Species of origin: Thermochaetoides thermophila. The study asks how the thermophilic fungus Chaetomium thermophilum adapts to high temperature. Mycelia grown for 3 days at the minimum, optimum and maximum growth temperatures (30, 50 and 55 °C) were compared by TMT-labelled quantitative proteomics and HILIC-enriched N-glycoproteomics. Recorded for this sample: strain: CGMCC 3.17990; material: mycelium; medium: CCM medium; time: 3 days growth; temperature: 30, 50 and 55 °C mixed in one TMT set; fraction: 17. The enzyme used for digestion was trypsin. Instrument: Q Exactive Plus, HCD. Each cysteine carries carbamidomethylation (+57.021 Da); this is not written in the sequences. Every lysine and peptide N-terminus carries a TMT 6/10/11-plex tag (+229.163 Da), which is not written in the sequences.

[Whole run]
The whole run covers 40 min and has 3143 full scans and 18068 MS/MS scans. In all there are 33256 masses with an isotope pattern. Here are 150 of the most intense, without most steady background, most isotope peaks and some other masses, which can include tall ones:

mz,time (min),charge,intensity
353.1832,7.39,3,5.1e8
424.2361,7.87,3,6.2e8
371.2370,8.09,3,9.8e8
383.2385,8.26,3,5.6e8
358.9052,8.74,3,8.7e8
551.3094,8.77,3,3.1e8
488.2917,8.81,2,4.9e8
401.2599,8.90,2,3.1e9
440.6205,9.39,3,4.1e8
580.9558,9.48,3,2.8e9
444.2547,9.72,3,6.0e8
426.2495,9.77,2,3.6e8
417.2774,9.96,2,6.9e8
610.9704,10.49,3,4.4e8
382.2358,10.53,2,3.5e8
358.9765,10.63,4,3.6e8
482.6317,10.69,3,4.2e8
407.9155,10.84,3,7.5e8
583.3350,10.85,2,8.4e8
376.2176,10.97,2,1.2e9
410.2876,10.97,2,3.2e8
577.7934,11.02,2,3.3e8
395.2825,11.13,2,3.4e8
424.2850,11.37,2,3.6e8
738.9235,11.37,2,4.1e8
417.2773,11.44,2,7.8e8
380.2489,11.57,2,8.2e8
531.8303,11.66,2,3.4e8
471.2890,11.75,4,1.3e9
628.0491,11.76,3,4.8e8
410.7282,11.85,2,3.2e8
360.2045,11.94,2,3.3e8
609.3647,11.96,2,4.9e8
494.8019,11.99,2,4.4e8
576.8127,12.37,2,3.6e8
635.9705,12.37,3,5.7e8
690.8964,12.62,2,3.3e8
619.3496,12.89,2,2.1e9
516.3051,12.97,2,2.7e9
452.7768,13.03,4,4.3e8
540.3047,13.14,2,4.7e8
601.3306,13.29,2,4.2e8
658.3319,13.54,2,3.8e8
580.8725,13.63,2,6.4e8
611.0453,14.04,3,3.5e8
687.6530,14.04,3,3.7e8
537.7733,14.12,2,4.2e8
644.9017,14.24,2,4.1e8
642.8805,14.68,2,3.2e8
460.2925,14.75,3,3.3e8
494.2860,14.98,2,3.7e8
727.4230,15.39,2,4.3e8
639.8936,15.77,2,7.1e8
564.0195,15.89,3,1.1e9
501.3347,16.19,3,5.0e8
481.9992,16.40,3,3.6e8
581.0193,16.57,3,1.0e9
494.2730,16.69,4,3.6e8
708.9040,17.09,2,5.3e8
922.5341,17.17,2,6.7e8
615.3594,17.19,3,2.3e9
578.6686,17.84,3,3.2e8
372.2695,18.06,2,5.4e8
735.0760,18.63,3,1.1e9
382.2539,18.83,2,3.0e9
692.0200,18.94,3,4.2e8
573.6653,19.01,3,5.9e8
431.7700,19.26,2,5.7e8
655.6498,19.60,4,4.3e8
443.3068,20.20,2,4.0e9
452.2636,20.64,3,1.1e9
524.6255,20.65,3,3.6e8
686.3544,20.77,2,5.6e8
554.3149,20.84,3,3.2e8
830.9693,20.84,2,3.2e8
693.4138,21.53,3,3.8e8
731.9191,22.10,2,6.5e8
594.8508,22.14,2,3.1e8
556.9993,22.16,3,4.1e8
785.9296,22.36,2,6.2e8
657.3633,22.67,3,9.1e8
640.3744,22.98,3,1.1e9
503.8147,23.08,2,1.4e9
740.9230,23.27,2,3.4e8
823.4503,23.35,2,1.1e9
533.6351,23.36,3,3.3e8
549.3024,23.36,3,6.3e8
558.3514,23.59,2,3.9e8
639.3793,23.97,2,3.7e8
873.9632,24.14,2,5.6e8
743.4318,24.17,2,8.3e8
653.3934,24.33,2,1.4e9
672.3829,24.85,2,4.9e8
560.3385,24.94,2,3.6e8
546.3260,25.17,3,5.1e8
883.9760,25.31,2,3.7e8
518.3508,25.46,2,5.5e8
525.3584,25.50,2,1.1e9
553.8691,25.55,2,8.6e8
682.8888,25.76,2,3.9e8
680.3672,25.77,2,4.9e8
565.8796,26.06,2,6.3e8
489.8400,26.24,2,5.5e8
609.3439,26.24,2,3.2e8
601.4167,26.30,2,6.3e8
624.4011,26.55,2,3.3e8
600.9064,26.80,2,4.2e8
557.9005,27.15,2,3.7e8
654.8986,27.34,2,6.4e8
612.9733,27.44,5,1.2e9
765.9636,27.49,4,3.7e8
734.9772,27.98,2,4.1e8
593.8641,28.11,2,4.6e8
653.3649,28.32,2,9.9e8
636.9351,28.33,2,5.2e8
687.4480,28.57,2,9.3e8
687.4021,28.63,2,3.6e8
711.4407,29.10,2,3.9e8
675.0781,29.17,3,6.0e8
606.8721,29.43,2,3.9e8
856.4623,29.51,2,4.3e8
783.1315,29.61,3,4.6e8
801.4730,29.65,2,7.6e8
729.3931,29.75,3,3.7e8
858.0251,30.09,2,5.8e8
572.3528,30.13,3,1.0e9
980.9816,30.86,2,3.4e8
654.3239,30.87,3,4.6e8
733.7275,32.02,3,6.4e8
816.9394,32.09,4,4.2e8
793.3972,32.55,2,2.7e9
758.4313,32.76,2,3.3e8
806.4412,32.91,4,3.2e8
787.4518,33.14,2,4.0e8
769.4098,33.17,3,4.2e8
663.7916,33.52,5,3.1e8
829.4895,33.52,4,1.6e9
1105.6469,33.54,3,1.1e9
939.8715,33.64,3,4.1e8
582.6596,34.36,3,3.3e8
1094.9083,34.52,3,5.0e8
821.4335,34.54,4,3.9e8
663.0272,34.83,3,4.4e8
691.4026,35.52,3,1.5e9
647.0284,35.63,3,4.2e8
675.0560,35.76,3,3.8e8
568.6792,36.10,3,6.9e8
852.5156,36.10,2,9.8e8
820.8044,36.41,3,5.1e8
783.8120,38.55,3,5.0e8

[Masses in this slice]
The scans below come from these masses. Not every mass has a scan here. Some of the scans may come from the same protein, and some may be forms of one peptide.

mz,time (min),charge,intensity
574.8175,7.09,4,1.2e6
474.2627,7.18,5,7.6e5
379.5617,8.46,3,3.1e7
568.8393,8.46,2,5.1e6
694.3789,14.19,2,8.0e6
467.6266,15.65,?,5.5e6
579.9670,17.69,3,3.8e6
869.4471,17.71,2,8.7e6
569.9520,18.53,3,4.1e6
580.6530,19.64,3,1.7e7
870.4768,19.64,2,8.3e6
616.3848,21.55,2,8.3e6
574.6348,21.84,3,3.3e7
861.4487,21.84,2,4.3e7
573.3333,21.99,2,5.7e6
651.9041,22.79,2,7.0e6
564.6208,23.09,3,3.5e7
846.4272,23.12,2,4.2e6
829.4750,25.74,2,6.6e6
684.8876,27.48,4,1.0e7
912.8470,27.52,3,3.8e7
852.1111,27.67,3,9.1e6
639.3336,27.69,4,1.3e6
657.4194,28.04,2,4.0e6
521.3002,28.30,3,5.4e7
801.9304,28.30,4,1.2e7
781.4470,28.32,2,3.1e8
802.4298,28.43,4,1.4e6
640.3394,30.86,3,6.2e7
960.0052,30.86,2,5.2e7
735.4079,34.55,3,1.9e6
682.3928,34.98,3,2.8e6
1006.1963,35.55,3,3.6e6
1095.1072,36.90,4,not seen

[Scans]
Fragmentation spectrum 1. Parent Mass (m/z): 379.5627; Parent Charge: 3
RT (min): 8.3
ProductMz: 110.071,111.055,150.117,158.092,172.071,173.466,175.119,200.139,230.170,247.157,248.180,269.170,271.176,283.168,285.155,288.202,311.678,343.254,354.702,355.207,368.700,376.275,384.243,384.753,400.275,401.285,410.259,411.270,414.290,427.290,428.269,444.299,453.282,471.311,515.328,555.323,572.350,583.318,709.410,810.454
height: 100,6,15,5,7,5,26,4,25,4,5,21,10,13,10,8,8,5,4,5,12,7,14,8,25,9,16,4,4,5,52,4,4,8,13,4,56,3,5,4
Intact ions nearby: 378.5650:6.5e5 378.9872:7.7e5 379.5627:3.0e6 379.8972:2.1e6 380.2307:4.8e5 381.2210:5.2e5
Possible peptides:
1. PTHGNIIR	0.99
Protein: Ornithine aminotransferase (CTHT_0070940, G0SFI4, Chaetomium thermophilum)
Fragment annotation: [(175.119, "y1"), (288.202, "y2"), (401.285, "y3"), (515.328, "y4"), (572.350, "y5"), (709.410, "y6"), (355.207, "y6^2"), (810.454, "y7"), (428.269, "b2"), (283.168, "b3^2"), (311.678, "b4^2"), (368.700, "b5^2"), (158.092, "y1-NH3"), (271.176, "y2-NH3"), (555.323, "y5-NH3"), (410.259, "b2-H2O"), (400.275, "a2"), (172.071, "int GN"), (285.155, "int GNI"), (110.071, "immonium H"), (230.170, "cleaved tag")]

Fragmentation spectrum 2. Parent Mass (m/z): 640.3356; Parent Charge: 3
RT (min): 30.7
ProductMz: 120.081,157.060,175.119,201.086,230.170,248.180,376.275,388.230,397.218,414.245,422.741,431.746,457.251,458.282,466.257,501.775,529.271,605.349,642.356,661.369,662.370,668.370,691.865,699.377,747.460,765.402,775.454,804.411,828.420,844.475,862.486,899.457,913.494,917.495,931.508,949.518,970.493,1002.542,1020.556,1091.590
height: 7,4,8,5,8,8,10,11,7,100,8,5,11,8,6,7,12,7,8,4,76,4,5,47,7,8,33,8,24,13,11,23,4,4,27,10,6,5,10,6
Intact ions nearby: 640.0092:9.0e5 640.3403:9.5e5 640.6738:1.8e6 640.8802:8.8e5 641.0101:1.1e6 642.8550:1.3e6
Possible peptides:
1. LDFGLSSAAEGLDPAAR	0.90
Protein: Glucose-6-phosphate 1-epimerase (CTHT_0058850, G0SCY8, Chaetomium thermophilum)
Fragment annotation: [(175.119, "y1"), (414.245, "y4"), (529.271, "y5"), (642.356, "y6"), (699.377, "y7"), (828.420, "y8"), (899.457, "y9"), (970.493, "y10"), (458.282, "b2"), (605.349, "b3"), (662.370, "b4"), (775.454, "b5"), (862.486, "b6"), (949.518, "b7"), (1020.556, "b8"), (1091.590, "b9"), (397.218, "y4-NH3"), (844.475, "b6-H2O"), (931.508, "b7-H2O"), (1002.542, "b8-H2O"), (747.460, "a5"), (201.086, "int AE"), (120.081, "immonium F"), (230.170, "cleaved tag")]

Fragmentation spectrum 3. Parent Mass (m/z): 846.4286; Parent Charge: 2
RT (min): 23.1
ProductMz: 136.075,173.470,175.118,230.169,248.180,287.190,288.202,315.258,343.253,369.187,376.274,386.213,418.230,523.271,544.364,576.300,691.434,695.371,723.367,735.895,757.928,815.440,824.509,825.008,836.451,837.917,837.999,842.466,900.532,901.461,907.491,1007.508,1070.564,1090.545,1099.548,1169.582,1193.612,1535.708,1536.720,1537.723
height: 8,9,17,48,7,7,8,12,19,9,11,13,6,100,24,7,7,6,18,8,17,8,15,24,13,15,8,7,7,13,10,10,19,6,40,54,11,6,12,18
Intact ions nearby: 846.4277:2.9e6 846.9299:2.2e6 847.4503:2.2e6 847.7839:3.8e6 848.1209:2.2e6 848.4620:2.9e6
Possible peptides:
1. GMGTFIAFDHPNR	0.99
Protein: 4-aminobutyrate aminotransferase (CTHT_0025770, G0S677, Chaetomium thermophilum)
Fragment annotation: [(175.118, "y1"), (386.213, "y3"), (523.271, "y4"), (287.190, "b1"), (418.230, "b2"), (576.300, "b4"), (723.367, "b5"), (836.451, "b6"), (907.491, "b7"), (1169.582, "b9"), (369.187, "y3-NH3"), (695.371, "a5"), (837.917, "prec-NH3^2"), (230.169, "cleaved tag")]

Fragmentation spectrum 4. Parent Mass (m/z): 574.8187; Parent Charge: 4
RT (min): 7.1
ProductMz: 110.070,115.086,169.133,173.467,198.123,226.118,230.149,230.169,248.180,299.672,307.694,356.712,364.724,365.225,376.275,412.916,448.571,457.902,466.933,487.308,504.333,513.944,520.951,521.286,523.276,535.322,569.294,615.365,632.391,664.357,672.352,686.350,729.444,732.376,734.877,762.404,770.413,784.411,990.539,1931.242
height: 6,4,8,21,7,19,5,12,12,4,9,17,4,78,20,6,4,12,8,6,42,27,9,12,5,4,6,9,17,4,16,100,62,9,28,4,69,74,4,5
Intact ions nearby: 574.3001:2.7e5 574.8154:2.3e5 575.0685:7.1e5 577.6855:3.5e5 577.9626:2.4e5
Possible peptides:
1. PHAEESTRPHPVPQQK	0.99
Protein: Ornithine aminotransferase (CTHT_0070940, G0SFI4, Chaetomium thermophilum)
Fragment annotation: [(376.275, "y1"), (504.333, "y2"), (632.391, "y3"), (729.444, "y4"), (365.225, "y4^2"), (535.322, "b3"), (664.357, "b4"), (569.294, "b8^2"), (686.350, "b10^2"), (457.902, "b10^3"), (734.877, "b11^2"), (784.411, "b12^2"), (523.276, "b12^3"), (487.308, "y2-NH3"), (615.365, "y3-NH3"), (356.712, "y4-NH3^2"), (198.123, "int PQ-CO"), (226.118, "int PQ"), (110.070, "immonium H"), (230.169, "cleaved tag")]

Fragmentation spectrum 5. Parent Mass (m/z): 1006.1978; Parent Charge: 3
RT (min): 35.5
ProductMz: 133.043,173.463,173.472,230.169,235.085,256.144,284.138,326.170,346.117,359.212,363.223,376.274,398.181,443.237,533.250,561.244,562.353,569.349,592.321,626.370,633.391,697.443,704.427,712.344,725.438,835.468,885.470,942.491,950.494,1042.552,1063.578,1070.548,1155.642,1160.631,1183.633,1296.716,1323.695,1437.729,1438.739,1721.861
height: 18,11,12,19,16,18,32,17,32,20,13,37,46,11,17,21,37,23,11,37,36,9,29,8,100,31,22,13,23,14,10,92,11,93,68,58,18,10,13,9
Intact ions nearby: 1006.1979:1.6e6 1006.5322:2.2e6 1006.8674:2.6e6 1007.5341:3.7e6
Possible peptides:
1. EPIGVCGQIIPWNYPLDMAAWK	0.99
Protein: aldehyde dehydrogenase (NAD(+)) (CTHT_0024230, G0S5B6, Chaetomium thermophilum)
Fragment annotation: [(376.274, "y1"), (562.353, "y2"), (633.391, "y3"), (704.427, "y4"), (835.468, "y5"), (950.494, "y6"), (1063.578, "y7"), (1160.631, "y8"), (1323.695, "y9"), (1437.729, "y10"), (359.212, "b1"), (569.349, "b3"), (626.370, "b4"), (725.438, "b5"), (885.470, "b6"), (942.491, "b7"), (1070.548, "b8"), (1183.633, "b9"), (1296.716, "b10"), (697.443, "a5"), (1042.552, "a8"), (1155.642, "a9"), (256.144, "int PW-CO"), (284.138, "int PW"), (326.170, "int PLD"), (346.117, "int CGQ"), (398.181, "int PWN"), (561.244, "int PWNY"), (133.043, "immonium C(cam)"), (230.169, "cleaved tag"), (1438.739, "y10 13C")]

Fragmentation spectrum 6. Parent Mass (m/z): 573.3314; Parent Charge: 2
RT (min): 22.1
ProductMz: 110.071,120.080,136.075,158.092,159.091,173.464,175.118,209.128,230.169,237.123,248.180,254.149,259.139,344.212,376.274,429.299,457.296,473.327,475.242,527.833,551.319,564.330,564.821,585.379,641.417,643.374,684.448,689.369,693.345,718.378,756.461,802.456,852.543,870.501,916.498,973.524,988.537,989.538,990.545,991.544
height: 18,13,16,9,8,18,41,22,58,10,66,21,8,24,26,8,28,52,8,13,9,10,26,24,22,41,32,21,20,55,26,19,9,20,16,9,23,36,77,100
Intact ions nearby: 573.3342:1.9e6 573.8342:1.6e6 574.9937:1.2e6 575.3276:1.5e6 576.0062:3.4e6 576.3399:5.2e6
Possible peptides:
1. NIWLNTR	0.99
Protein: Letm1 RBD domain-containing protein (CTHT_0016190, G0S270, Chaetomium thermophilum)
Fragment annotation: [(175.118, "y1"), (689.369, "y5"), (802.456, "y6"), (344.212, "b1"), (457.296, "b2"), (643.374, "b3"), (756.461, "b4"), (870.501, "b5"), (158.092, "y1-NH3"), (259.139, "y2-NH3"), (429.299, "a2"), (564.330, "prec-H2O^2"), (564.821, "prec-NH3^2"), (159.091, "immonium W"), (230.169, "cleaved tag")]

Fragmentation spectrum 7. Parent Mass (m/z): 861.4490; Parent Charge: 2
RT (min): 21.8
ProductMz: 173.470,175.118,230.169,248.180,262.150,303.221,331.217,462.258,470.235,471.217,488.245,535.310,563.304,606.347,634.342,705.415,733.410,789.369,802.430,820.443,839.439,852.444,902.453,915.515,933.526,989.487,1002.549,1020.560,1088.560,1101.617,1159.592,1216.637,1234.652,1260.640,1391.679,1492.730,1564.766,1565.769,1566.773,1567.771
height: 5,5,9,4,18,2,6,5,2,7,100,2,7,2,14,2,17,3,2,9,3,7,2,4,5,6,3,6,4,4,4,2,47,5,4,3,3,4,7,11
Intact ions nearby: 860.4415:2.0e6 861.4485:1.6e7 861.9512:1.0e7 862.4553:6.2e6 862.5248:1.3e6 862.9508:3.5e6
Possible peptides:
1. TMTAVSLSVDPESR	0.99
Protein: Ornithine aminotransferase (CTHT_0070940, G0SFI4, Chaetomium thermophilum)
Fragment annotation: [(175.118, "y1"), (262.150, "y2"), (488.245, "y4"), (789.369, "y7"), (902.453, "y8"), (989.487, "y9"), (1088.560, "y10"), (1159.592, "y11"), (1260.640, "y12"), (1391.679, "y13"), (331.217, "b1"), (462.258, "b2"), (563.304, "b3"), (634.342, "b4"), (733.410, "b5"), (820.443, "b6"), (933.526, "b7"), (1020.560, "b8"), (1234.652, "b10"), (470.235, "y4-H2O"), (471.217, "y4-NH3"), (802.430, "b6-H2O"), (915.515, "b7-H2O"), (1002.549, "b8-H2O"), (1101.617, "b9-H2O"), (1216.637, "b10-H2O"), (303.221, "a1"), (535.310, "a3"), (606.347, "a4"), (705.415, "a5"), (852.444, "prec-H2O^2"), (230.169, "cleaved tag")]

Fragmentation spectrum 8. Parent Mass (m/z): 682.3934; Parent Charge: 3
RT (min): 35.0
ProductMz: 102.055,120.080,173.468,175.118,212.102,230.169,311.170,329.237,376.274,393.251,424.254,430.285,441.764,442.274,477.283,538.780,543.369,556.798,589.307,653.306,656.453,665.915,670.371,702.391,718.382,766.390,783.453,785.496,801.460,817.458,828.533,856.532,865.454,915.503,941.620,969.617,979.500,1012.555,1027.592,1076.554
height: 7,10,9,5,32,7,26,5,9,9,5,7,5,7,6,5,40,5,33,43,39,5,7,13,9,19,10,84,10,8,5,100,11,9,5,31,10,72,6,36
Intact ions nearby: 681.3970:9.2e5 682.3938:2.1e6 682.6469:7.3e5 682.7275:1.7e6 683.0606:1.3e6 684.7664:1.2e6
Possible peptides:
1. VTLIEALPNVLPM[+15.9949]FSR	0.99
Protein: NADH:ubiquinone reductase (non-electrogenic) (CTHT_0027180, G0S6X2, Chaetomium thermophilum)
Fragment annotation: [(175.118, "y1"), (653.306, "y5"), (766.390, "y6"), (865.454, "y7"), (979.500, "y8"), (1076.554, "y9"), (538.780, "y9^2"), (329.237, "b1"), (430.285, "b2"), (543.369, "b3"), (656.453, "b4"), (785.496, "b5"), (856.532, "b6"), (969.617, "b7"), (589.307, "y5-CH4SO"), (702.391, "y6-CH4SO"), (801.460, "y7-CH4SO"), (915.503, "y8-CH4SO"), (1012.555, "y9-CH4SO"), (828.533, "a6"), (941.620, "a7"), (212.102, "int PN"), (311.170, "int PNV"), (424.254, "int LPNV"), (102.055, "immonium E"), (120.080, "immonium F"), (230.169, "cleaved tag")]

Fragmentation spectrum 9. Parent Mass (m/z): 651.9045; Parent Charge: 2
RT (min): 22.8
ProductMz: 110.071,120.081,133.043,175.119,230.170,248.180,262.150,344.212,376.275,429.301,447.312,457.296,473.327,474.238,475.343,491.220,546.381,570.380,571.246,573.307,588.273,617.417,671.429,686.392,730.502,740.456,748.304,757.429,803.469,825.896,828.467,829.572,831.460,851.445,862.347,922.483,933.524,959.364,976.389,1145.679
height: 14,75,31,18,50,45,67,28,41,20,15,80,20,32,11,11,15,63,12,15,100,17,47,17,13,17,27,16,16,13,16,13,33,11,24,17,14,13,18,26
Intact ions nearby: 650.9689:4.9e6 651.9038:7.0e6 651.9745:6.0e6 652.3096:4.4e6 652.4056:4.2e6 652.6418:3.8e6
Possible peptides:
1. EDVLAAVK	0.99
Protein: Uncharacterized protein (CTHT_0007400, G0RYP3, Chaetomium thermophilum)
Fragment annotation: [(376.275, "y1"), (475.343, "y2"), (546.381, "y3"), (617.417, "y4"), (730.502, "y5"), (829.572, "y6"), (474.238, "b2"), (573.307, "b3"), (686.392, "b4"), (757.429, "b5"), (828.467, "b6"), (230.170, "cleaved tag")]
Looks chimeric with: NILTCFNNCPNDSR, charge 3, m/z 651.97; its peaks: y1 175.119, y2 262.150, b2 457.296, y4 491.220, b3 570.380, y5 588.273, b4 671.429, y6 748.304, b5 831.460, y7 862.347, y8 976.389

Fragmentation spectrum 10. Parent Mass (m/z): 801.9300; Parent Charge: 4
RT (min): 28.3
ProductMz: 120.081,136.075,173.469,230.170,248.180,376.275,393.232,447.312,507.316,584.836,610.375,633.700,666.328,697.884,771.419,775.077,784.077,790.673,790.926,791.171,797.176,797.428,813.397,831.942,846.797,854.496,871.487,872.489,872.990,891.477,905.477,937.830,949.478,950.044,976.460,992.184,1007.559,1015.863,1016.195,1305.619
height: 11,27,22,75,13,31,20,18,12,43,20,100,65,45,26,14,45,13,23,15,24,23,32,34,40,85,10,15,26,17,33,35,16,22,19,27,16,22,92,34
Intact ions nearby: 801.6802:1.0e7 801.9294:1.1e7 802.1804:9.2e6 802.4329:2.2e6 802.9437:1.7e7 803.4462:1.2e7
Possible peptides:
1. YGTDFYTLDKFPESARPFYAK via the M+1 peak	0.99
Protein: Probable aspartate--tRNA ligase, cytoplasmic (CTHT_0014660, G0S1S7, Chaetomium thermophilum)
Fragment annotation: [(376.275, "y1"), (447.312, "y2"), (610.375, "y3"), (854.496, "y5"), (584.836, "y8^2"), (697.884, "y10^2"), (771.419, "y11^2"), (950.044, "y12^2"), (633.700, "y12^3"), (1007.559, "y13^2"), (846.797, "y17^3"), (937.830, "y20^3"), (393.232, "b1"), (666.328, "b4"), (813.397, "b5"), (976.460, "b6"), (1305.619, "b9"), (831.942, "b10^2"), (905.477, "b11^2"), (784.077, "b16^3"), (797.176, "prec-H2O^4"), (797.428, "prec-NH3^4"), (120.081, "immonium F"), (136.075, "immonium Y"), (230.170, "cleaved tag")]

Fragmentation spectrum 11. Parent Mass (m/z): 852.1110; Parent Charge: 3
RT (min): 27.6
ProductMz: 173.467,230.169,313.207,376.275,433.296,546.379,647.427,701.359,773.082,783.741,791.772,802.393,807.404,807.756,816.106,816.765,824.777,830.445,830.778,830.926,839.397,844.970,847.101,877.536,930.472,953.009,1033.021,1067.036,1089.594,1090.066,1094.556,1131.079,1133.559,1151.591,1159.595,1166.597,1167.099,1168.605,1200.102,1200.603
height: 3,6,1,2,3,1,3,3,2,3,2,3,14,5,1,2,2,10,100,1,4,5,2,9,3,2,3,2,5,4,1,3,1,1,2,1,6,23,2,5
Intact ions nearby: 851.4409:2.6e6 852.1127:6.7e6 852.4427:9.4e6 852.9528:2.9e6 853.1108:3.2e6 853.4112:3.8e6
Possible peptides:
1. M[+15.9949]LCSEWSGIRPDMVTLGK	0.90
Protein: Ornithine aminotransferase (CTHT_0070940, G0SFI4, Chaetomium thermophilum)
Fragment annotation: [(376.275, "y1"), (433.296, "y2"), (546.379, "y3"), (647.427, "y4"), (877.536, "y6"), (844.970, "y13^2"), (953.009, "y15^2"), (1033.021, "y16^2"), (839.397, "b12^2"), (802.393, "b5-CH4SO"), (830.778, "prec-CH4SO^3"), (230.169, "cleaved tag")]

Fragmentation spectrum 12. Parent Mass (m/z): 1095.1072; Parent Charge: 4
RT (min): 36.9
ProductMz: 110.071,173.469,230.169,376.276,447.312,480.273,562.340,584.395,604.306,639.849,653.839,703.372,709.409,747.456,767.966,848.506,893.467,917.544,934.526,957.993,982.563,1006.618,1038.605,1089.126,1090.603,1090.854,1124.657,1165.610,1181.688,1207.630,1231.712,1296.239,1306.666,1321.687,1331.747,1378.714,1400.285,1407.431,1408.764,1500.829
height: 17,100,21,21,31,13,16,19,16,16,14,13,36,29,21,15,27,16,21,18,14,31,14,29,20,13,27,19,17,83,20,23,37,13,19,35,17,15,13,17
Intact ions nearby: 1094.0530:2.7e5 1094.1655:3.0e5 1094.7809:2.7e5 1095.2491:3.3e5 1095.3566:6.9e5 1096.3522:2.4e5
Possible peptides:
1. GALMYTLADLVAEHAETLATIEALDNGKPYSVALK via the M+1 peak	0.90
Protein: aldehyde dehydrogenase (NAD(+)) (CTHT_0024230, G0S5B6, Chaetomium thermophilum)
Fragment annotation: [(376.276, "y1"), (1006.618, "y7"), (767.966, "y10^2"), (917.544, "y13^2"), (1038.605, "y15^2"), (1089.126, "y16^2"), (1124.657, "y17^2"), (1231.712, "y19^2"), (1296.239, "y20^2"), (1331.747, "y21^2"), (1400.285, "y22^2"), (1165.610, "b9"), (893.467, "b15^2"), (957.993, "b16^2"), (1207.630, "b21^2"), (1090.603, "prec-NH3^4"), (110.071, "immonium H"), (230.169, "cleaved tag"), (1090.854, "prec-NH3^4 13C")]

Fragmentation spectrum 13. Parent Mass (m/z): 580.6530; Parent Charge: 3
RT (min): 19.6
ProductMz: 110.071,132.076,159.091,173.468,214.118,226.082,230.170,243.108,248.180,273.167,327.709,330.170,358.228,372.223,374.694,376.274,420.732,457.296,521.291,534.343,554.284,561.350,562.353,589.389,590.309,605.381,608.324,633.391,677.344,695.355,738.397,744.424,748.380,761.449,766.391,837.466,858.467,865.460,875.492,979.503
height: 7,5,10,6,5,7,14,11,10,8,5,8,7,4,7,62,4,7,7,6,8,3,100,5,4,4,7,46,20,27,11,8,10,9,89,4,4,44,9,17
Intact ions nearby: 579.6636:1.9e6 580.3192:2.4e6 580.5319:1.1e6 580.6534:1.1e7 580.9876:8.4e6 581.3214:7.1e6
Possible peptides:
1. QYSSAVNQAWK	0.99
Protein: Carbohydrate esterase family 16 protein (CTHT_0038570, G0S8M1, Chaetomium thermophilum)
Fragment annotation: [(376.274, "y1"), (562.353, "y2"), (633.391, "y3"), (761.449, "y4"), (875.492, "y5"), (358.228, "b1"), (521.291, "b2"), (608.324, "b3"), (695.355, "b4"), (766.391, "b5"), (865.460, "b6"), (979.503, "b7"), (273.167, "y2-NH3^2"), (744.424, "y4-NH3"), (858.467, "y5-NH3"), (590.309, "b3-H2O"), (677.344, "b4-H2O"), (748.380, "b5-H2O"), (738.397, "a5"), (837.466, "a6"), (214.118, "int VN"), (243.108, "int NQ"), (159.091, "immonium W"), (230.170, "cleaved tag")]

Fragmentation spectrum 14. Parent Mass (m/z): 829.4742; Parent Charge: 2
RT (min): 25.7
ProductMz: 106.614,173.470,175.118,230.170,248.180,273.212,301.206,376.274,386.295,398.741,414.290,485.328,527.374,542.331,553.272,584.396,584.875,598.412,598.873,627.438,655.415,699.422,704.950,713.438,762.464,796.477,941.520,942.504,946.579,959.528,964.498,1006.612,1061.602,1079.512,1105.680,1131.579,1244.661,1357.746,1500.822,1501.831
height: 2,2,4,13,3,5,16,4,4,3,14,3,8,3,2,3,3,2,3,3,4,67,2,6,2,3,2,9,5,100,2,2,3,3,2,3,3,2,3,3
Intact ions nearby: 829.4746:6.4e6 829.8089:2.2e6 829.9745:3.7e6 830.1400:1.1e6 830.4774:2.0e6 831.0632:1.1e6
Possible peptides:
1. AILGDPPLVYTNR	0.99
Protein: Ubiquitin thioesterase OTU (CTHT_0048930, G0SB53, Chaetomium thermophilum)
Fragment annotation: [(175.118, "y1"), (553.272, "y4"), (959.528, "y8"), (1131.579, "y10"), (1244.661, "y11"), (1357.746, "y12"), (301.206, "b1"), (414.290, "b2"), (527.374, "b3"), (584.396, "b4"), (699.422, "b5"), (796.477, "b6"), (1006.612, "b8"), (1105.680, "b9"), (941.520, "y8-H2O"), (942.504, "y8-NH3"), (273.212, "a1"), (386.295, "a2"), (230.170, "cleaved tag")]

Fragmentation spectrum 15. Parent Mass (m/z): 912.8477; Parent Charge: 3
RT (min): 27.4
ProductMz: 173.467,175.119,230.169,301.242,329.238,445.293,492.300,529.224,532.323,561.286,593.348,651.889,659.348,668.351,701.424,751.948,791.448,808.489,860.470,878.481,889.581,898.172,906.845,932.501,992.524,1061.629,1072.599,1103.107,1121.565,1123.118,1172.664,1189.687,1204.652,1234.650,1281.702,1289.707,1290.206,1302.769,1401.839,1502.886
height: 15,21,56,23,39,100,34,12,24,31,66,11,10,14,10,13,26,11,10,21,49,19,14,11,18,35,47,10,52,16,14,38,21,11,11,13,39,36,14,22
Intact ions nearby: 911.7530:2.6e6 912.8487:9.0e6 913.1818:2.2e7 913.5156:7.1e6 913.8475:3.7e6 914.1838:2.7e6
Possible peptides:
1. VYTPTSNEITVLQGDKPIFR	0.99
Protein: Glucose-6-phosphate 1-epimerase (CTHT_0058850, G0SCY8, Chaetomium thermophilum)
Fragment annotation: [(175.119, "y1"), (532.323, "y4"), (889.581, "y5"), (445.293, "y5^2"), (1061.629, "y7"), (1189.687, "y8"), (1302.769, "y9"), (651.889, "y9^2"), (1401.839, "y10"), (701.424, "y10^2"), (1502.886, "y11"), (751.948, "y11^2"), (808.489, "y12^2"), (1072.599, "y17^2"), (1123.118, "y18^2"), (1204.652, "y19^2"), (329.238, "b1"), (492.300, "b2"), (593.348, "b3"), (791.448, "b5"), (878.481, "b6"), (992.524, "b7"), (1121.565, "b8"), (1234.650, "b9"), (1103.107, "b16^2"), (1281.702, "b19^2"), (1172.664, "y8-NH3"), (860.470, "b6-H2O"), (301.242, "a1"), (906.845, "prec-H2O^3"), (529.224, "int PTSNE"), (230.169, "cleaved tag")]

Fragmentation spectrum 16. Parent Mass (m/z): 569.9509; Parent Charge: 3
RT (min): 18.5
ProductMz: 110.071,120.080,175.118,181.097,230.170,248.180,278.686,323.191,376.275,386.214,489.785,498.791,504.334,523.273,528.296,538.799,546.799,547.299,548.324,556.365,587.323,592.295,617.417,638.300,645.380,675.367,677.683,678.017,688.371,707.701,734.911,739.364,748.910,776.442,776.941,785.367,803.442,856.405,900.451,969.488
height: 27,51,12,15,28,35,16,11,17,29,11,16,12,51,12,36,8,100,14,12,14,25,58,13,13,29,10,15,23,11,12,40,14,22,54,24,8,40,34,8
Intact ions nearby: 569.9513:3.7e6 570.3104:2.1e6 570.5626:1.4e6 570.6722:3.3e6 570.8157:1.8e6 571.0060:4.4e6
Relative to scan 3, this peptide measures about 15.99 Da heavier. Shared peaks include that scan's y1, y3 and y4. Shifted by that mass: scan 3's b4 to 592.295, b5 to 739.364.
Possible peptides:
1. GM[+15.9949]GTFIAFDHPNR	0.99
Protein: 4-aminobutyrate aminotransferase (CTHT_0025770, G0S677, Chaetomium thermophilum)
Fragment annotation: [(175.118, "y1"), (386.214, "y3"), (523.273, "y4"), (638.300, "y5"), (785.367, "y6"), (856.405, "y7"), (969.488, "y8"), (592.295, "b4"), (739.364, "b5"), (528.296, "b4-CH4SO"), (675.367, "b5-CH4SO"), (110.071, "immonium H"), (120.080, "immonium F"), (230.170, "cleaved tag")]

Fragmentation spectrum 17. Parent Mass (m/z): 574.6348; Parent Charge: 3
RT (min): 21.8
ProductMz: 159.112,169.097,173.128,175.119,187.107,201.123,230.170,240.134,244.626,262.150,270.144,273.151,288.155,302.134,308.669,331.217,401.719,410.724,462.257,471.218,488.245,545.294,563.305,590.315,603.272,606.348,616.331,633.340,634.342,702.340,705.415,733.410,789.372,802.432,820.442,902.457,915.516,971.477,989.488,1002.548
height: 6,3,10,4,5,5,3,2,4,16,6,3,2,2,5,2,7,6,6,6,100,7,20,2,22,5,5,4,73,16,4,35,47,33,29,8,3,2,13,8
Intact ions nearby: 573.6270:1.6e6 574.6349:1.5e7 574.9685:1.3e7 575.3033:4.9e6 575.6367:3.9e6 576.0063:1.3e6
Same neutral mass as scan 7, in a different charge state and at about the same time. Shared peaks include scan 7's b5, b6, y1, y2, y4, y7, y8 and y9.
Possible peptides:
1. TMTAVSLSVDPESR	0.99
Protein: Ornithine aminotransferase (CTHT_0070940, G0SFI4, Chaetomium thermophilum)
Fragment annotation: [(175.119, "y1"), (262.150, "y2"), (488.245, "y4"), (244.626, "y4^2"), (603.272, "y5"), (702.340, "y6"), (789.372, "y7"), (902.457, "y8"), (989.488, "y9"), (331.217, "b1"), (462.257, "b2"), (563.305, "b3"), (634.342, "b4"), (733.410, "b5"), (820.442, "b6"), (471.218, "y4-NH3"), (971.477, "y9-H2O"), (545.294, "b3-H2O"), (616.331, "b4-H2O"), (802.432, "b6-H2O"), (915.516, "b7-H2O"), (1002.548, "b8-H2O"), (606.348, "a4"), (705.415, "a5"), (159.112, "int VS-CO"), (169.097, "int VS-H2O"), (173.128, "int SL-CO"), (187.107, "int VS"), (201.123, "int SL"), (270.144, "int SLS-H2O"), (288.155, "int SLS"), (302.134, "int SVD"), (230.170, "cleaved tag")]

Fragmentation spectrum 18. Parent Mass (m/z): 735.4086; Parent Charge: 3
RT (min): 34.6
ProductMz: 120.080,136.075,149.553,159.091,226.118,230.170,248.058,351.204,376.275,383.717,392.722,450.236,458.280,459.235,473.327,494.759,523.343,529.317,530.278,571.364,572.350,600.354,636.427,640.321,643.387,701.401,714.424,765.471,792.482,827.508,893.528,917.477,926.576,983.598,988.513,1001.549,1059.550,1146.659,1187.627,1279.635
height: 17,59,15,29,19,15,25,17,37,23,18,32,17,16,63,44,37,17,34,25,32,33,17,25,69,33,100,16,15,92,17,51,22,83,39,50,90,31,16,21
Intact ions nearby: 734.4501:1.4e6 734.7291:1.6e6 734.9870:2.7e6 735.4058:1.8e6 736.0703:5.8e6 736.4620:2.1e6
Possible peptides:
1. IDIPAFDWPQATFPK	0.99
Protein: 4-aminobutyrate aminotransferase (CTHT_0025770, G0S677, Chaetomium thermophilum)
Fragment annotation: [(376.275, "y1"), (473.327, "y2"), (792.482, "y5"), (458.280, "b2"), (571.364, "b3"), (1001.549, "b7"), (1187.627, "b8"), (120.080, "immonium F"), (159.091, "immonium W"), (230.170, "cleaved tag")]

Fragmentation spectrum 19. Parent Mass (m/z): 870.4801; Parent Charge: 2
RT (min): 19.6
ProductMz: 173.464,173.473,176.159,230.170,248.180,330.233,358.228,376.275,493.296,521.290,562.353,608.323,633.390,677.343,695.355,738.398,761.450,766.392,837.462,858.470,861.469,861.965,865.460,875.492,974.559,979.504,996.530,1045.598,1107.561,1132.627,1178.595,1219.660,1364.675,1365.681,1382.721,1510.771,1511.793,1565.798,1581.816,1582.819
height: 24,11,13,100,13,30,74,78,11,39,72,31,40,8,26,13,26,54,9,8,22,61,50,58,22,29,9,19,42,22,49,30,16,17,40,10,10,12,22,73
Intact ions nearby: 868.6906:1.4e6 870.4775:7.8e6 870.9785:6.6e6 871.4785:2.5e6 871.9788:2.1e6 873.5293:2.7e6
Same neutral mass as scan 13, in a different charge state and at about the same time. Shared peaks include that scan's b5, b6, b7, y1, y2, y3, y4 and y5.
Possible peptides:
1. QYSSAVNQAWK	0.99
Protein: Carbohydrate esterase family 16 protein (CTHT_0038570, G0S8M1, Chaetomium thermophilum)
Fragment annotation: [(376.275, "y1"), (562.353, "y2"), (633.390, "y3"), (761.450, "y4"), (875.492, "y5"), (974.559, "y6"), (1045.598, "y7"), (1132.627, "y8"), (1219.660, "y9"), (1382.721, "y10"), (358.228, "b1"), (521.290, "b2"), (608.323, "b3"), (695.355, "b4"), (766.392, "b5"), (865.460, "b6"), (979.504, "b7"), (1107.561, "b8"), (1178.595, "b9"), (1364.675, "b10"), (858.470, "y5-NH3"), (677.343, "b4-H2O"), (330.233, "a1"), (493.296, "a2"), (738.398, "a5"), (837.462, "a6"), (861.469, "prec-H2O^2"), (861.965, "prec-NH3^2"), (230.170, "cleaved tag"), (1365.681, "b10 13C")]

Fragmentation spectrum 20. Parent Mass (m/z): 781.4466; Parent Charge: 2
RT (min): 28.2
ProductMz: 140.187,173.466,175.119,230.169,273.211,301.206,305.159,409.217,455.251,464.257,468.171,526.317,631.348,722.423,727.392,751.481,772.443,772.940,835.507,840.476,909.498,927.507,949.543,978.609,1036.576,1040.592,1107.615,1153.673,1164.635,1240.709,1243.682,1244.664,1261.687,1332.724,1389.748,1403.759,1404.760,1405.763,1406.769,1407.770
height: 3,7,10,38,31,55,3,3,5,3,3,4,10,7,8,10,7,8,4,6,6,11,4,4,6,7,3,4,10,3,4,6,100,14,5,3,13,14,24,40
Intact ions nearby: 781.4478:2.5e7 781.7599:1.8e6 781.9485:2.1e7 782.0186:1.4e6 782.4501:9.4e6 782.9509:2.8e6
Possible peptides:
1. APGASNLSILSFR	0.99
Protein: 4-aminobutyrate aminotransferase (CTHT_0025770, G0S677, Chaetomium thermophilum)
Fragment annotation: [(175.119, "y1"), (409.217, "y3"), (722.423, "y6"), (835.507, "y7"), (949.543, "y8"), (1036.576, "y9"), (1107.615, "y10"), (1164.635, "y11"), (1261.687, "y12"), (631.348, "y12^2"), (301.206, "b1"), (526.317, "b4"), (727.392, "b6"), (840.476, "b7"), (927.507, "b8"), (1040.592, "b9"), (1153.673, "b10"), (1240.709, "b11"), (305.159, "y2-NH3"), (1243.682, "y12-H2O"), (1244.664, "y12-NH3"), (909.498, "b8-H2O"), (273.211, "a1"), (772.443, "prec-H2O^2"), (772.940, "prec-NH3^2"), (230.169, "cleaved tag")]

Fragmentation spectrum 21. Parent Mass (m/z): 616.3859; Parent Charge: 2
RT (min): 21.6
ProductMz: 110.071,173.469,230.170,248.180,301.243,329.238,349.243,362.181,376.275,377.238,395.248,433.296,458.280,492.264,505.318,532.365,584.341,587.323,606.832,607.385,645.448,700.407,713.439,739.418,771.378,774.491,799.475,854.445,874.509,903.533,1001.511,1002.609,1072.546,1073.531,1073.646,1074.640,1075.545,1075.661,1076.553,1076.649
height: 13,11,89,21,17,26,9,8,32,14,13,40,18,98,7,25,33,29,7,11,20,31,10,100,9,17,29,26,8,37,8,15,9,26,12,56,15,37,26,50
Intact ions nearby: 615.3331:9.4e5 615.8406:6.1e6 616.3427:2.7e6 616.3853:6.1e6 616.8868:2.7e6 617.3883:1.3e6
Possible peptides:
1. VEELVGK	0.99
Protein: DUF1750-domain-containing protein (CTHT_0060280, G0SEZ9, Chaetomium thermophilum)
Fragment annotation: [(376.275, "y1"), (433.296, "y2"), (532.365, "y3"), (645.448, "y4"), (774.491, "y5"), (903.533, "y6"), (329.238, "b1"), (458.280, "b2"), (587.323, "b3"), (700.407, "b4"), (799.475, "b5"), (301.243, "a1"), (607.385, "prec-H2O^2"), (230.170, "cleaved tag")]

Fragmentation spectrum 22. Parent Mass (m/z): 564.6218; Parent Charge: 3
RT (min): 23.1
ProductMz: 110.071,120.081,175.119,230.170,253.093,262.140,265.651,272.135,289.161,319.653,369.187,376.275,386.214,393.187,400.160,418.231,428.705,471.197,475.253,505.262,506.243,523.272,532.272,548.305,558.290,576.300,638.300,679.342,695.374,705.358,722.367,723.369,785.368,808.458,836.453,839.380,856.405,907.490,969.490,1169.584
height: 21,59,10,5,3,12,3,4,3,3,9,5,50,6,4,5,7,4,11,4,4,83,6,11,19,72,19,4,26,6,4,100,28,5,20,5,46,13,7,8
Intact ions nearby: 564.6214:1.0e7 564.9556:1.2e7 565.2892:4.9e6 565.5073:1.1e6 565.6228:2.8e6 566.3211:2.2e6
The same neutral mass as scan 3, at another charge and at about the same time. The peaks in common include scan 3's b4, b5, b6, b7, b9, y1, y3 and y4.
Possible peptides:
1. GMGTFIAFDHPNR	0.99
Protein: 4-aminobutyrate aminotransferase (CTHT_0025770, G0S677, Chaetomium thermophilum)
Fragment annotation: [(175.119, "y1"), (289.161, "y2"), (386.214, "y3"), (523.272, "y4"), (262.140, "y4^2"), (638.300, "y5"), (319.653, "y5^2"), (785.368, "y6"), (393.187, "y6^2"), (856.405, "y7"), (428.705, "y7^2"), (969.490, "y8"), (418.231, "b2"), (475.253, "b3"), (576.300, "b4"), (723.369, "b5"), (836.453, "b6"), (907.490, "b7"), (1169.584, "b9"), (272.135, "y2-NH3"), (369.187, "y3-NH3"), (505.262, "y4-H2O"), (506.243, "y4-NH3"), (839.380, "y7-NH3"), (558.290, "b4-H2O"), (705.358, "b5-H2O"), (548.305, "a4"), (695.374, "a5"), (808.458, "a6"), (253.093, "int DH"), (400.160, "int FDH"), (471.197, "int AFDH"), (110.071, "immonium H"), (120.081, "immonium F"), (230.170, "cleaved tag")]

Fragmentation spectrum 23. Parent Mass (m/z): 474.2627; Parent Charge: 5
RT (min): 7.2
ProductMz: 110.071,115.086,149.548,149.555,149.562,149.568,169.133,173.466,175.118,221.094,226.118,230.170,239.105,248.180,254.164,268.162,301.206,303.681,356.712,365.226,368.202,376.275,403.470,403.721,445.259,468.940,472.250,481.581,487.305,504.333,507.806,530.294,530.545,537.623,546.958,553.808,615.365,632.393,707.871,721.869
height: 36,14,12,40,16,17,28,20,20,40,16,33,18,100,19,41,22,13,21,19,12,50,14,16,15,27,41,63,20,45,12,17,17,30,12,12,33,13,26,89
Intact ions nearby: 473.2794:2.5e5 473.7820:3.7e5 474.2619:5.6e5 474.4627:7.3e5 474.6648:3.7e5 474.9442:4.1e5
Relative to scan 4, this peptide measures about 71.03 Da heavier. Shared peaks include scan 4's y1, y2, y3 and y4^2. Moved by the same mass, divided by the ion's charge: scan 4's b10^2 to 721.869 (b11^2 here), b10^3 to 481.581 (b11^3 here), b12^3 to 546.958 (b13^3 here).
Possible peptides:
1. APHAEESTRPHPVPQQK	0.99
Protein: Ornithine aminotransferase (CTHT_0070940, G0SFI4, Chaetomium thermophilum)
Fragment annotation: [(376.275, "y1"), (504.333, "y2"), (632.393, "y3"), (365.226, "y4^2"), (301.206, "b1"), (268.162, "b3^2"), (303.681, "b4^2"), (368.202, "b5^2"), (721.869, "b11^2"), (481.581, "b11^3"), (546.958, "b13^3"), (487.305, "y2-NH3"), (615.365, "y3-NH3"), (356.712, "y4-NH3^2"), (226.118, "int PQ"), (110.071, "immonium H"), (230.170, "cleaved tag")]

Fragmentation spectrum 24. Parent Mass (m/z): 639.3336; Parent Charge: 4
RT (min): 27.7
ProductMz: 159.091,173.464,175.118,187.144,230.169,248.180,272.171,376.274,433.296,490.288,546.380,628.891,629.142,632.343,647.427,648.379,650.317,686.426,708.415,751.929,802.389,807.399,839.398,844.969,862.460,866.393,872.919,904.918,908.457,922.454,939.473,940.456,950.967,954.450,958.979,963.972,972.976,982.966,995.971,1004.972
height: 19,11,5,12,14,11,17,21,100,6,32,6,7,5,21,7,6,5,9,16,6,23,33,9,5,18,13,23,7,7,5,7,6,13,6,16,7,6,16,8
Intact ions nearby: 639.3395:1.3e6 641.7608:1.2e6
Same neutral mass as scan 11, in a different charge state and at about the same time. Shared peaks include scan 11's b12^2, y1, y2, y3, y4 and y13^2.
Possible peptides:
1. M[+15.9949]LCSEWSGIRPDMVTLGK	0.99
Protein: Ornithine aminotransferase (CTHT_0070940, G0SFI4, Chaetomium thermophilum)
Fragment annotation: [(376.274, "y1"), (433.296, "y2"), (546.380, "y3"), (647.427, "y4"), (708.415, "y11^2"), (751.929, "y12^2"), (844.969, "y13^2"), (490.288, "b2"), (650.317, "b3"), (866.393, "b5"), (839.398, "b12^2"), (904.918, "b13^2"), (954.450, "b14^2"), (1004.972, "b15^2"), (802.389, "b5-CH4SO"), (995.971, "b15-H2O^2"), (159.091, "immonium W"), (230.169, "cleaved tag")]

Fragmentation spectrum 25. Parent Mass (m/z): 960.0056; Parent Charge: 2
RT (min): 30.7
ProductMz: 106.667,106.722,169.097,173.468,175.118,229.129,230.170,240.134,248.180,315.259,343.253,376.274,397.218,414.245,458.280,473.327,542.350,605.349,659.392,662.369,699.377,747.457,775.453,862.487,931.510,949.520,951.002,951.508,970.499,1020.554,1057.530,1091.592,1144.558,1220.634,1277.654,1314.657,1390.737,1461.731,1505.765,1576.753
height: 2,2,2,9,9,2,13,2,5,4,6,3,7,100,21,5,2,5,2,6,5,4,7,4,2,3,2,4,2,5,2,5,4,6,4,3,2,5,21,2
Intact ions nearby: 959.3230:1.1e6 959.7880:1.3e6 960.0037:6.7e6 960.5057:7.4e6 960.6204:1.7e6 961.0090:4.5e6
The same neutral mass as scan 2, at another charge and at about the same time. Recurring here: scan 2's b6, b7, b8, b9, y1, y4, y7 and y10.
Possible peptides:
1. LDFGLSSAAEGLDPAAR	0.99
Protein: Glucose-6-phosphate 1-epimerase (CTHT_0058850, G0SCY8, Chaetomium thermophilum)
Fragment annotation: [(175.118, "y1"), (414.245, "y4"), (699.377, "y7"), (970.499, "y10"), (1057.530, "y11"), (1144.558, "y12"), (1314.657, "y14"), (1461.731, "y15"), (1576.753, "y16"), (343.253, "b1"), (458.280, "b2"), (605.349, "b3"), (662.369, "b4"), (775.453, "b5"), (862.487, "b6"), (949.520, "b7"), (1020.554, "b8"), (1091.592, "b9"), (1220.634, "b10"), (1277.654, "b11"), (1390.737, "b12"), (1505.765, "b13"), (229.129, "y2-NH3"), (397.218, "y4-NH3"), (931.510, "b7-H2O"), (315.259, "a1"), (747.457, "a5"), (951.002, "prec-H2O^2"), (169.097, "int PA"), (240.134, "int PAA"), (230.170, "cleaved tag"), (951.508, "prec-H2O^2 13C")]

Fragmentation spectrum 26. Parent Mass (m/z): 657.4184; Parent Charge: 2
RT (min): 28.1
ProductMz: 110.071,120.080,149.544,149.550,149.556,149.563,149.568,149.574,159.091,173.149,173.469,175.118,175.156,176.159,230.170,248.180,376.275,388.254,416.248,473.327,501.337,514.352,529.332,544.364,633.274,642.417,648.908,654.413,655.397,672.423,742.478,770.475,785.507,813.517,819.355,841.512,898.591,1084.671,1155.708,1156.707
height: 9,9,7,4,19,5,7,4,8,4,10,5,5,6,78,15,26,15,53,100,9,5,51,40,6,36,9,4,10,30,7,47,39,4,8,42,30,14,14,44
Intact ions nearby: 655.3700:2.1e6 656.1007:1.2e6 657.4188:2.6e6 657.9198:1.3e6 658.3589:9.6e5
Possible peptides:
1. WLLQAPK	0.99
Protein: DUF1750-domain-containing protein (CTHT_0060280, G0SEZ9, Chaetomium thermophilum)
Fragment annotation: [(376.275, "y1"), (473.327, "y2"), (544.364, "y3"), (672.423, "y4"), (785.507, "y5"), (898.591, "y6"), (416.248, "b1"), (529.332, "b2"), (642.417, "b3"), (770.475, "b4"), (841.512, "b5"), (654.413, "y4-H2O"), (655.397, "y4-NH3"), (388.254, "a1"), (501.337, "a2"), (742.478, "a4"), (813.517, "a5"), (648.908, "prec-NH3^2"), (159.091, "immonium W"), (230.170, "cleaved tag")]

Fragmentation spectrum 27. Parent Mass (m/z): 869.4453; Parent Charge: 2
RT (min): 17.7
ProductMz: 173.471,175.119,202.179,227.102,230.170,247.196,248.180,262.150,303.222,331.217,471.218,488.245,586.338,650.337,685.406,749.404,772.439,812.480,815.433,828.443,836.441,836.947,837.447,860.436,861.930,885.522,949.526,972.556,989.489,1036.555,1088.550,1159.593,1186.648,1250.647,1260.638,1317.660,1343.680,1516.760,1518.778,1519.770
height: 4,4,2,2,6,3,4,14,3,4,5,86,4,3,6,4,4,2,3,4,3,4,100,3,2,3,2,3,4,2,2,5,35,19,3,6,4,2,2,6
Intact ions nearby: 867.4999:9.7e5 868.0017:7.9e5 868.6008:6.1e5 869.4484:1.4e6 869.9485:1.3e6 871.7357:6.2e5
Compared with scan 7, the neutral mass is about 15.99 Da heavier. Shared peaks include scan 7's b1, y1, y2, y4, y9, y10, y11 and y12. Shifted by that mass: that scan's b4 to 650.337, b5 to 749.404, b6 to 836.441, b7 to 949.526, b8 to 1036.555.
Possible peptides:
1. TM[+15.9949]TAVSLSVDPESR	0.99
Protein: Ornithine aminotransferase (CTHT_0070940, G0SFI4, Chaetomium thermophilum)
Fragment annotation: [(175.119, "y1"), (262.150, "y2"), (488.245, "y4"), (989.489, "y9"), (1088.550, "y10"), (1159.593, "y11"), (1260.638, "y12"), (331.217, "b1"), (650.337, "b4"), (749.404, "b5"), (836.441, "b6"), (949.526, "b7"), (1036.555, "b8"), (1250.647, "b10"), (471.218, "y4-NH3"), (1343.680, "y13-CH4SO"), (586.338, "b4-CH4SO"), (685.406, "b5-CH4SO"), (772.439, "b6-CH4SO"), (885.522, "b7-CH4SO"), (972.556, "b8-CH4SO"), (1186.648, "b10-CH4SO"), (303.222, "a1"), (837.447, "prec-CH4SO^2"), (860.436, "prec-H2O^2"), (227.102, "int PE"), (230.170, "cleaved tag")]

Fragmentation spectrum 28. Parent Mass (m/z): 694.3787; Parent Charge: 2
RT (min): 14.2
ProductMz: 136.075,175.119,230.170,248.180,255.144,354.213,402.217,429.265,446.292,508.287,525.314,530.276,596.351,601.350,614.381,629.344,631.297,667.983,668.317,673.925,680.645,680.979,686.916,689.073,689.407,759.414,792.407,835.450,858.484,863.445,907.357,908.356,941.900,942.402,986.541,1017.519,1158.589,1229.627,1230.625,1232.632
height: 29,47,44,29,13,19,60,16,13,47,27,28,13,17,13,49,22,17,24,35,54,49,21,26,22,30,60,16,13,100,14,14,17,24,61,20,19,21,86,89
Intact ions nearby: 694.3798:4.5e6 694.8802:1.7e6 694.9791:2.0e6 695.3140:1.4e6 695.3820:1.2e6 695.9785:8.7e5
Possible peptides:
1. GDQVYAPGPVR	0.99
Protein: 5'-Nucleotidase C-terminal domain-containing protein (CTHT_0064850, G0SG31, Chaetomium thermophilum)
Fragment annotation: [(175.119, "y1"), (525.314, "y5"), (596.351, "y6"), (759.414, "y7"), (858.484, "y8"), (986.541, "y9"), (402.217, "b2"), (530.276, "b3"), (629.344, "b4"), (792.407, "b5"), (863.445, "b6"), (1017.519, "b8"), (354.213, "y3-NH3"), (508.287, "y5-NH3"), (601.350, "a4"), (835.450, "a6"), (136.075, "immonium Y"), (230.170, "cleaved tag")]

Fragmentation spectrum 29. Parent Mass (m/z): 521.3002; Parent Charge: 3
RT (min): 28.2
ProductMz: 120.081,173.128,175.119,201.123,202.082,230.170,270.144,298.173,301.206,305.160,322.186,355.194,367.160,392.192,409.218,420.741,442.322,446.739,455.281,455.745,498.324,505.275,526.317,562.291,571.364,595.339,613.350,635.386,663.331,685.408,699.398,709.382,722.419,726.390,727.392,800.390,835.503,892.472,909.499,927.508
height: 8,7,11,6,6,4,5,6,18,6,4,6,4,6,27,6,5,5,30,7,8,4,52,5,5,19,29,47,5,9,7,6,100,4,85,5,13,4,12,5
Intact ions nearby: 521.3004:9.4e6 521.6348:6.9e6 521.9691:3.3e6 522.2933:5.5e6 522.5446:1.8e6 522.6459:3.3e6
Same neutral mass as scan 20, at another charge and at about the same time. Shared peaks include scan 20's b1, b4, b6, b8, y1, y3, y6 and y7.
Possible peptides:
1. APGASNLSILSFR	0.99
Protein: 4-aminobutyrate aminotransferase (CTHT_0025770, G0S677, Chaetomium thermophilum)
Fragment annotation: [(175.119, "y1"), (322.186, "y2"), (409.218, "y3"), (635.386, "y5"), (722.419, "y6"), (835.503, "y7"), (301.206, "b1"), (455.281, "b3"), (526.317, "b4"), (613.350, "b5"), (727.392, "b6"), (927.508, "b8"), (305.160, "y2-NH3"), (392.192, "y3-NH3"), (505.275, "y4-NH3"), (595.339, "b5-H2O"), (709.382, "b6-H2O"), (909.499, "b8-H2O"), (498.324, "a4"), (699.398, "a6"), (173.128, "int LS-CO"), (201.123, "int LS"), (202.082, "int SN"), (120.081, "immonium F"), (230.170, "cleaved tag")]

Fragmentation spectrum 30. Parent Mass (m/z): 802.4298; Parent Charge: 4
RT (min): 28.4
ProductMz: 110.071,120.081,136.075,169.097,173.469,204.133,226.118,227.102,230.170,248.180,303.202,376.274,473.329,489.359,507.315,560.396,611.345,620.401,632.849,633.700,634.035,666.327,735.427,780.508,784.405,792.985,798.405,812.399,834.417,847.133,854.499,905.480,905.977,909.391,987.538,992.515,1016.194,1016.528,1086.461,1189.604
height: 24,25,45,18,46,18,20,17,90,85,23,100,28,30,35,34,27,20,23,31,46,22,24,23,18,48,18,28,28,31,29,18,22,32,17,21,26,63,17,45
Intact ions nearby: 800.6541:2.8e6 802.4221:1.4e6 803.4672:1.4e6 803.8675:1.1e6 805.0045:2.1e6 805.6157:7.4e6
Possible peptides:
1. YGTDFYTLDKFPESARPFYAK via the M+3 peak	0.60
2. anything else	0.40
Protein: Probable aspartate--tRNA ligase, cytoplasmic (CTHT_0014660, G0S1S7, Chaetomium thermophilum), if the peptide is right
Fragment annotation: [(376.274, "y1"), (854.499, "y5"), (633.700, "y12^3"), (666.327, "b4"), (905.480, "b11^2"), (120.081, "immonium F"), (136.075, "immonium Y"), (230.170, "cleaved tag"), (634.035, "y12^3 13C"), (905.977, "b11^2 13C")]

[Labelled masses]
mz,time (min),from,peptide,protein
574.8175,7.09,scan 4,PHAEESTRPHPVPQQK,Ornithine aminotransferase (G0SFI4)
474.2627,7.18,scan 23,APHAEESTRPHPVPQQK,Ornithine aminotransferase (G0SFI4)
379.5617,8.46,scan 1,PTHGNIIR,Ornithine aminotransferase (G0SFI4)
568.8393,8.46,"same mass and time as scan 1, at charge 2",PTHGNIIR,Ornithine aminotransferase (G0SFI4)
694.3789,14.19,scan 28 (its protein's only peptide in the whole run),GDQVYAPGPVR,5'-Nucleotidase C-terminal domain-containing protein (G0SG31) (rests on one peptide)
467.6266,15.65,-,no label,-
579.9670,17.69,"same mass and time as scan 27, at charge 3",TM[+15.9949]TAVSLSVDPESR,Ornithine aminotransferase (G0SFI4)
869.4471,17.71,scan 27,TM[+15.9949]TAVSLSVDPESR,Ornithine aminotransferase (G0SFI4)
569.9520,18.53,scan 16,GM[+15.9949]GTFIAFDHPNR,4-aminobutyrate aminotransferase (G0S677)
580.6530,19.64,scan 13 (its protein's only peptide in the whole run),QYSSAVNQAWK,Carbohydrate esterase family 16 protein (G0S8M1) (rests on one peptide)
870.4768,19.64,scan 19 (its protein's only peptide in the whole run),QYSSAVNQAWK,Carbohydrate esterase family 16 protein (G0S8M1) (rests on one peptide)
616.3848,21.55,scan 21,VEELVGK,DUF1750-domain-containing protein (G0SEZ9)
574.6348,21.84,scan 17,TMTAVSLSVDPESR,Ornithine aminotransferase (G0SFI4)
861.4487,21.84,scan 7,TMTAVSLSVDPESR,Ornithine aminotransferase (G0SFI4)
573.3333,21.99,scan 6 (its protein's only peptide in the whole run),NIWLNTR,Letm1 RBD domain-containing protein (G0S270) (rests on one peptide)
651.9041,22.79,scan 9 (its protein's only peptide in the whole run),EDVLAAVK,Uncharacterized protein (G0RYP3) (rests on one peptide)
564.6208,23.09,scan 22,GMGTFIAFDHPNR,4-aminobutyrate aminotransferase (G0S677)
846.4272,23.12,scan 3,GMGTFIAFDHPNR,4-aminobutyrate aminotransferase (G0S677)
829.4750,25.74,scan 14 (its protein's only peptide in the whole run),AILGDPPLVYTNR,Ubiquitin thioesterase OTU (G0SB53) (rests on one peptide)
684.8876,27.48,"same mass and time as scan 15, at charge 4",VYTPTSNEITVLQGDKPIFR,Glucose-6-phosphate 1-epimerase (G0SCY8)
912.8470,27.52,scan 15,VYTPTSNEITVLQGDKPIFR,Glucose-6-phosphate 1-epimerase (G0SCY8)
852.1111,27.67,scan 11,M[+15.9949]LCSEWSGIRPDMVTLGK,Ornithine aminotransferase (G0SFI4)
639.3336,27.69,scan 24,M[+15.9949]LCSEWSGIRPDMVTLGK,Ornithine aminotransferase (G0SFI4)
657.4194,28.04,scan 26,WLLQAPK,DUF1750-domain-containing protein (G0SEZ9)
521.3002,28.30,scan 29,APGASNLSILSFR,4-aminobutyrate aminotransferase (G0S677)
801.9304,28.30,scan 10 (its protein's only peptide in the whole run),YGTDFYTLDKFPESARPFYAK via the M+1 peak,"Probable aspartate--tRNA ligase, cytoplasmic (G0S1S7) (rests on one peptide)"
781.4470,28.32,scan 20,APGASNLSILSFR,4-aminobutyrate aminotransferase (G0S677)
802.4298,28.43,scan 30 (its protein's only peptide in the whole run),YGTDFYTLDKFPESARPFYAK via the M+3 peak (uncertain),"Probable aspartate--tRNA ligase, cytoplasmic (G0S1S7), if the peptide is right (rests on one peptide)"
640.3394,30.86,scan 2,LDFGLSSAAEGLDPAAR,Glucose-6-phosphate 1-epimerase (G0SCY8)
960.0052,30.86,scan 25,LDFGLSSAAEGLDPAAR,Glucose-6-phosphate 1-epimerase (G0SCY8)
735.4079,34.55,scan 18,IDIPAFDWPQATFPK,4-aminobutyrate aminotransferase (G0S677)
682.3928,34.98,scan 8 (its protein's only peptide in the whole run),VTLIEALPNVLPM[+15.9949]FSR,NADH:ubiquinone reductase (non-electrogenic) (G0S6X2) (rests on one peptide)
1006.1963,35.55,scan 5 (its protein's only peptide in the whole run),EPIGVCGQIIPWNYPLDMAAWK,aldehyde dehydrogenase (NAD(+)) (G0S5B6) (rests on one peptide)
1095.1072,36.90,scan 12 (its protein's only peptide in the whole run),GALMYTLADLVAEHAETLATIEALDNGKPYSVALK via the M+1 peak,aldehyde dehydrogenase (NAD(+)) (G0S5B6) (rests on one peptide)

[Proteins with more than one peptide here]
- Scans 1, 4, 7, 11, 17, 23, 24 and 27: 5 peptides of Ornithine aminotransferase (CTHT_0070940, G0SFI4, Chaetomium thermophilum). These scans cover residues 2-18, 168-181, 272-289 and 405-412 of its 447 residues.
- Scans 2, 15 and 25: 2 peptides of Glucose-6-phosphate 1-epimerase (CTHT_0058850, G0SCY8, Chaetomium thermophilum). These scans cover residues 132-148 and 237-256 of its 335 residues.
- Scans 3, 16, 18, 20, 22 and 29: 3 peptides of 4-aminobutyrate aminotransferase (CTHT_0025770, G0S677, Chaetomium thermophilum). These scans cover residues 212-224, 246-260 and 445-457 of its 506 residues.
- Scans 5 and 12: 2 peptides of aldehyde dehydrogenase (NAD(+)) (CTHT_0024230, G0S5B6, Chaetomium thermophilum). These scans cover residues 83-117 and 155-176 of its 497 residues.
- Scans 21 and 26: 2 peptides of DUF1750-domain-containing protein (CTHT_0060280, G0SEZ9, Chaetomium thermophilum). These scans cover residues 44-50 and 462-468 of its 765 residues.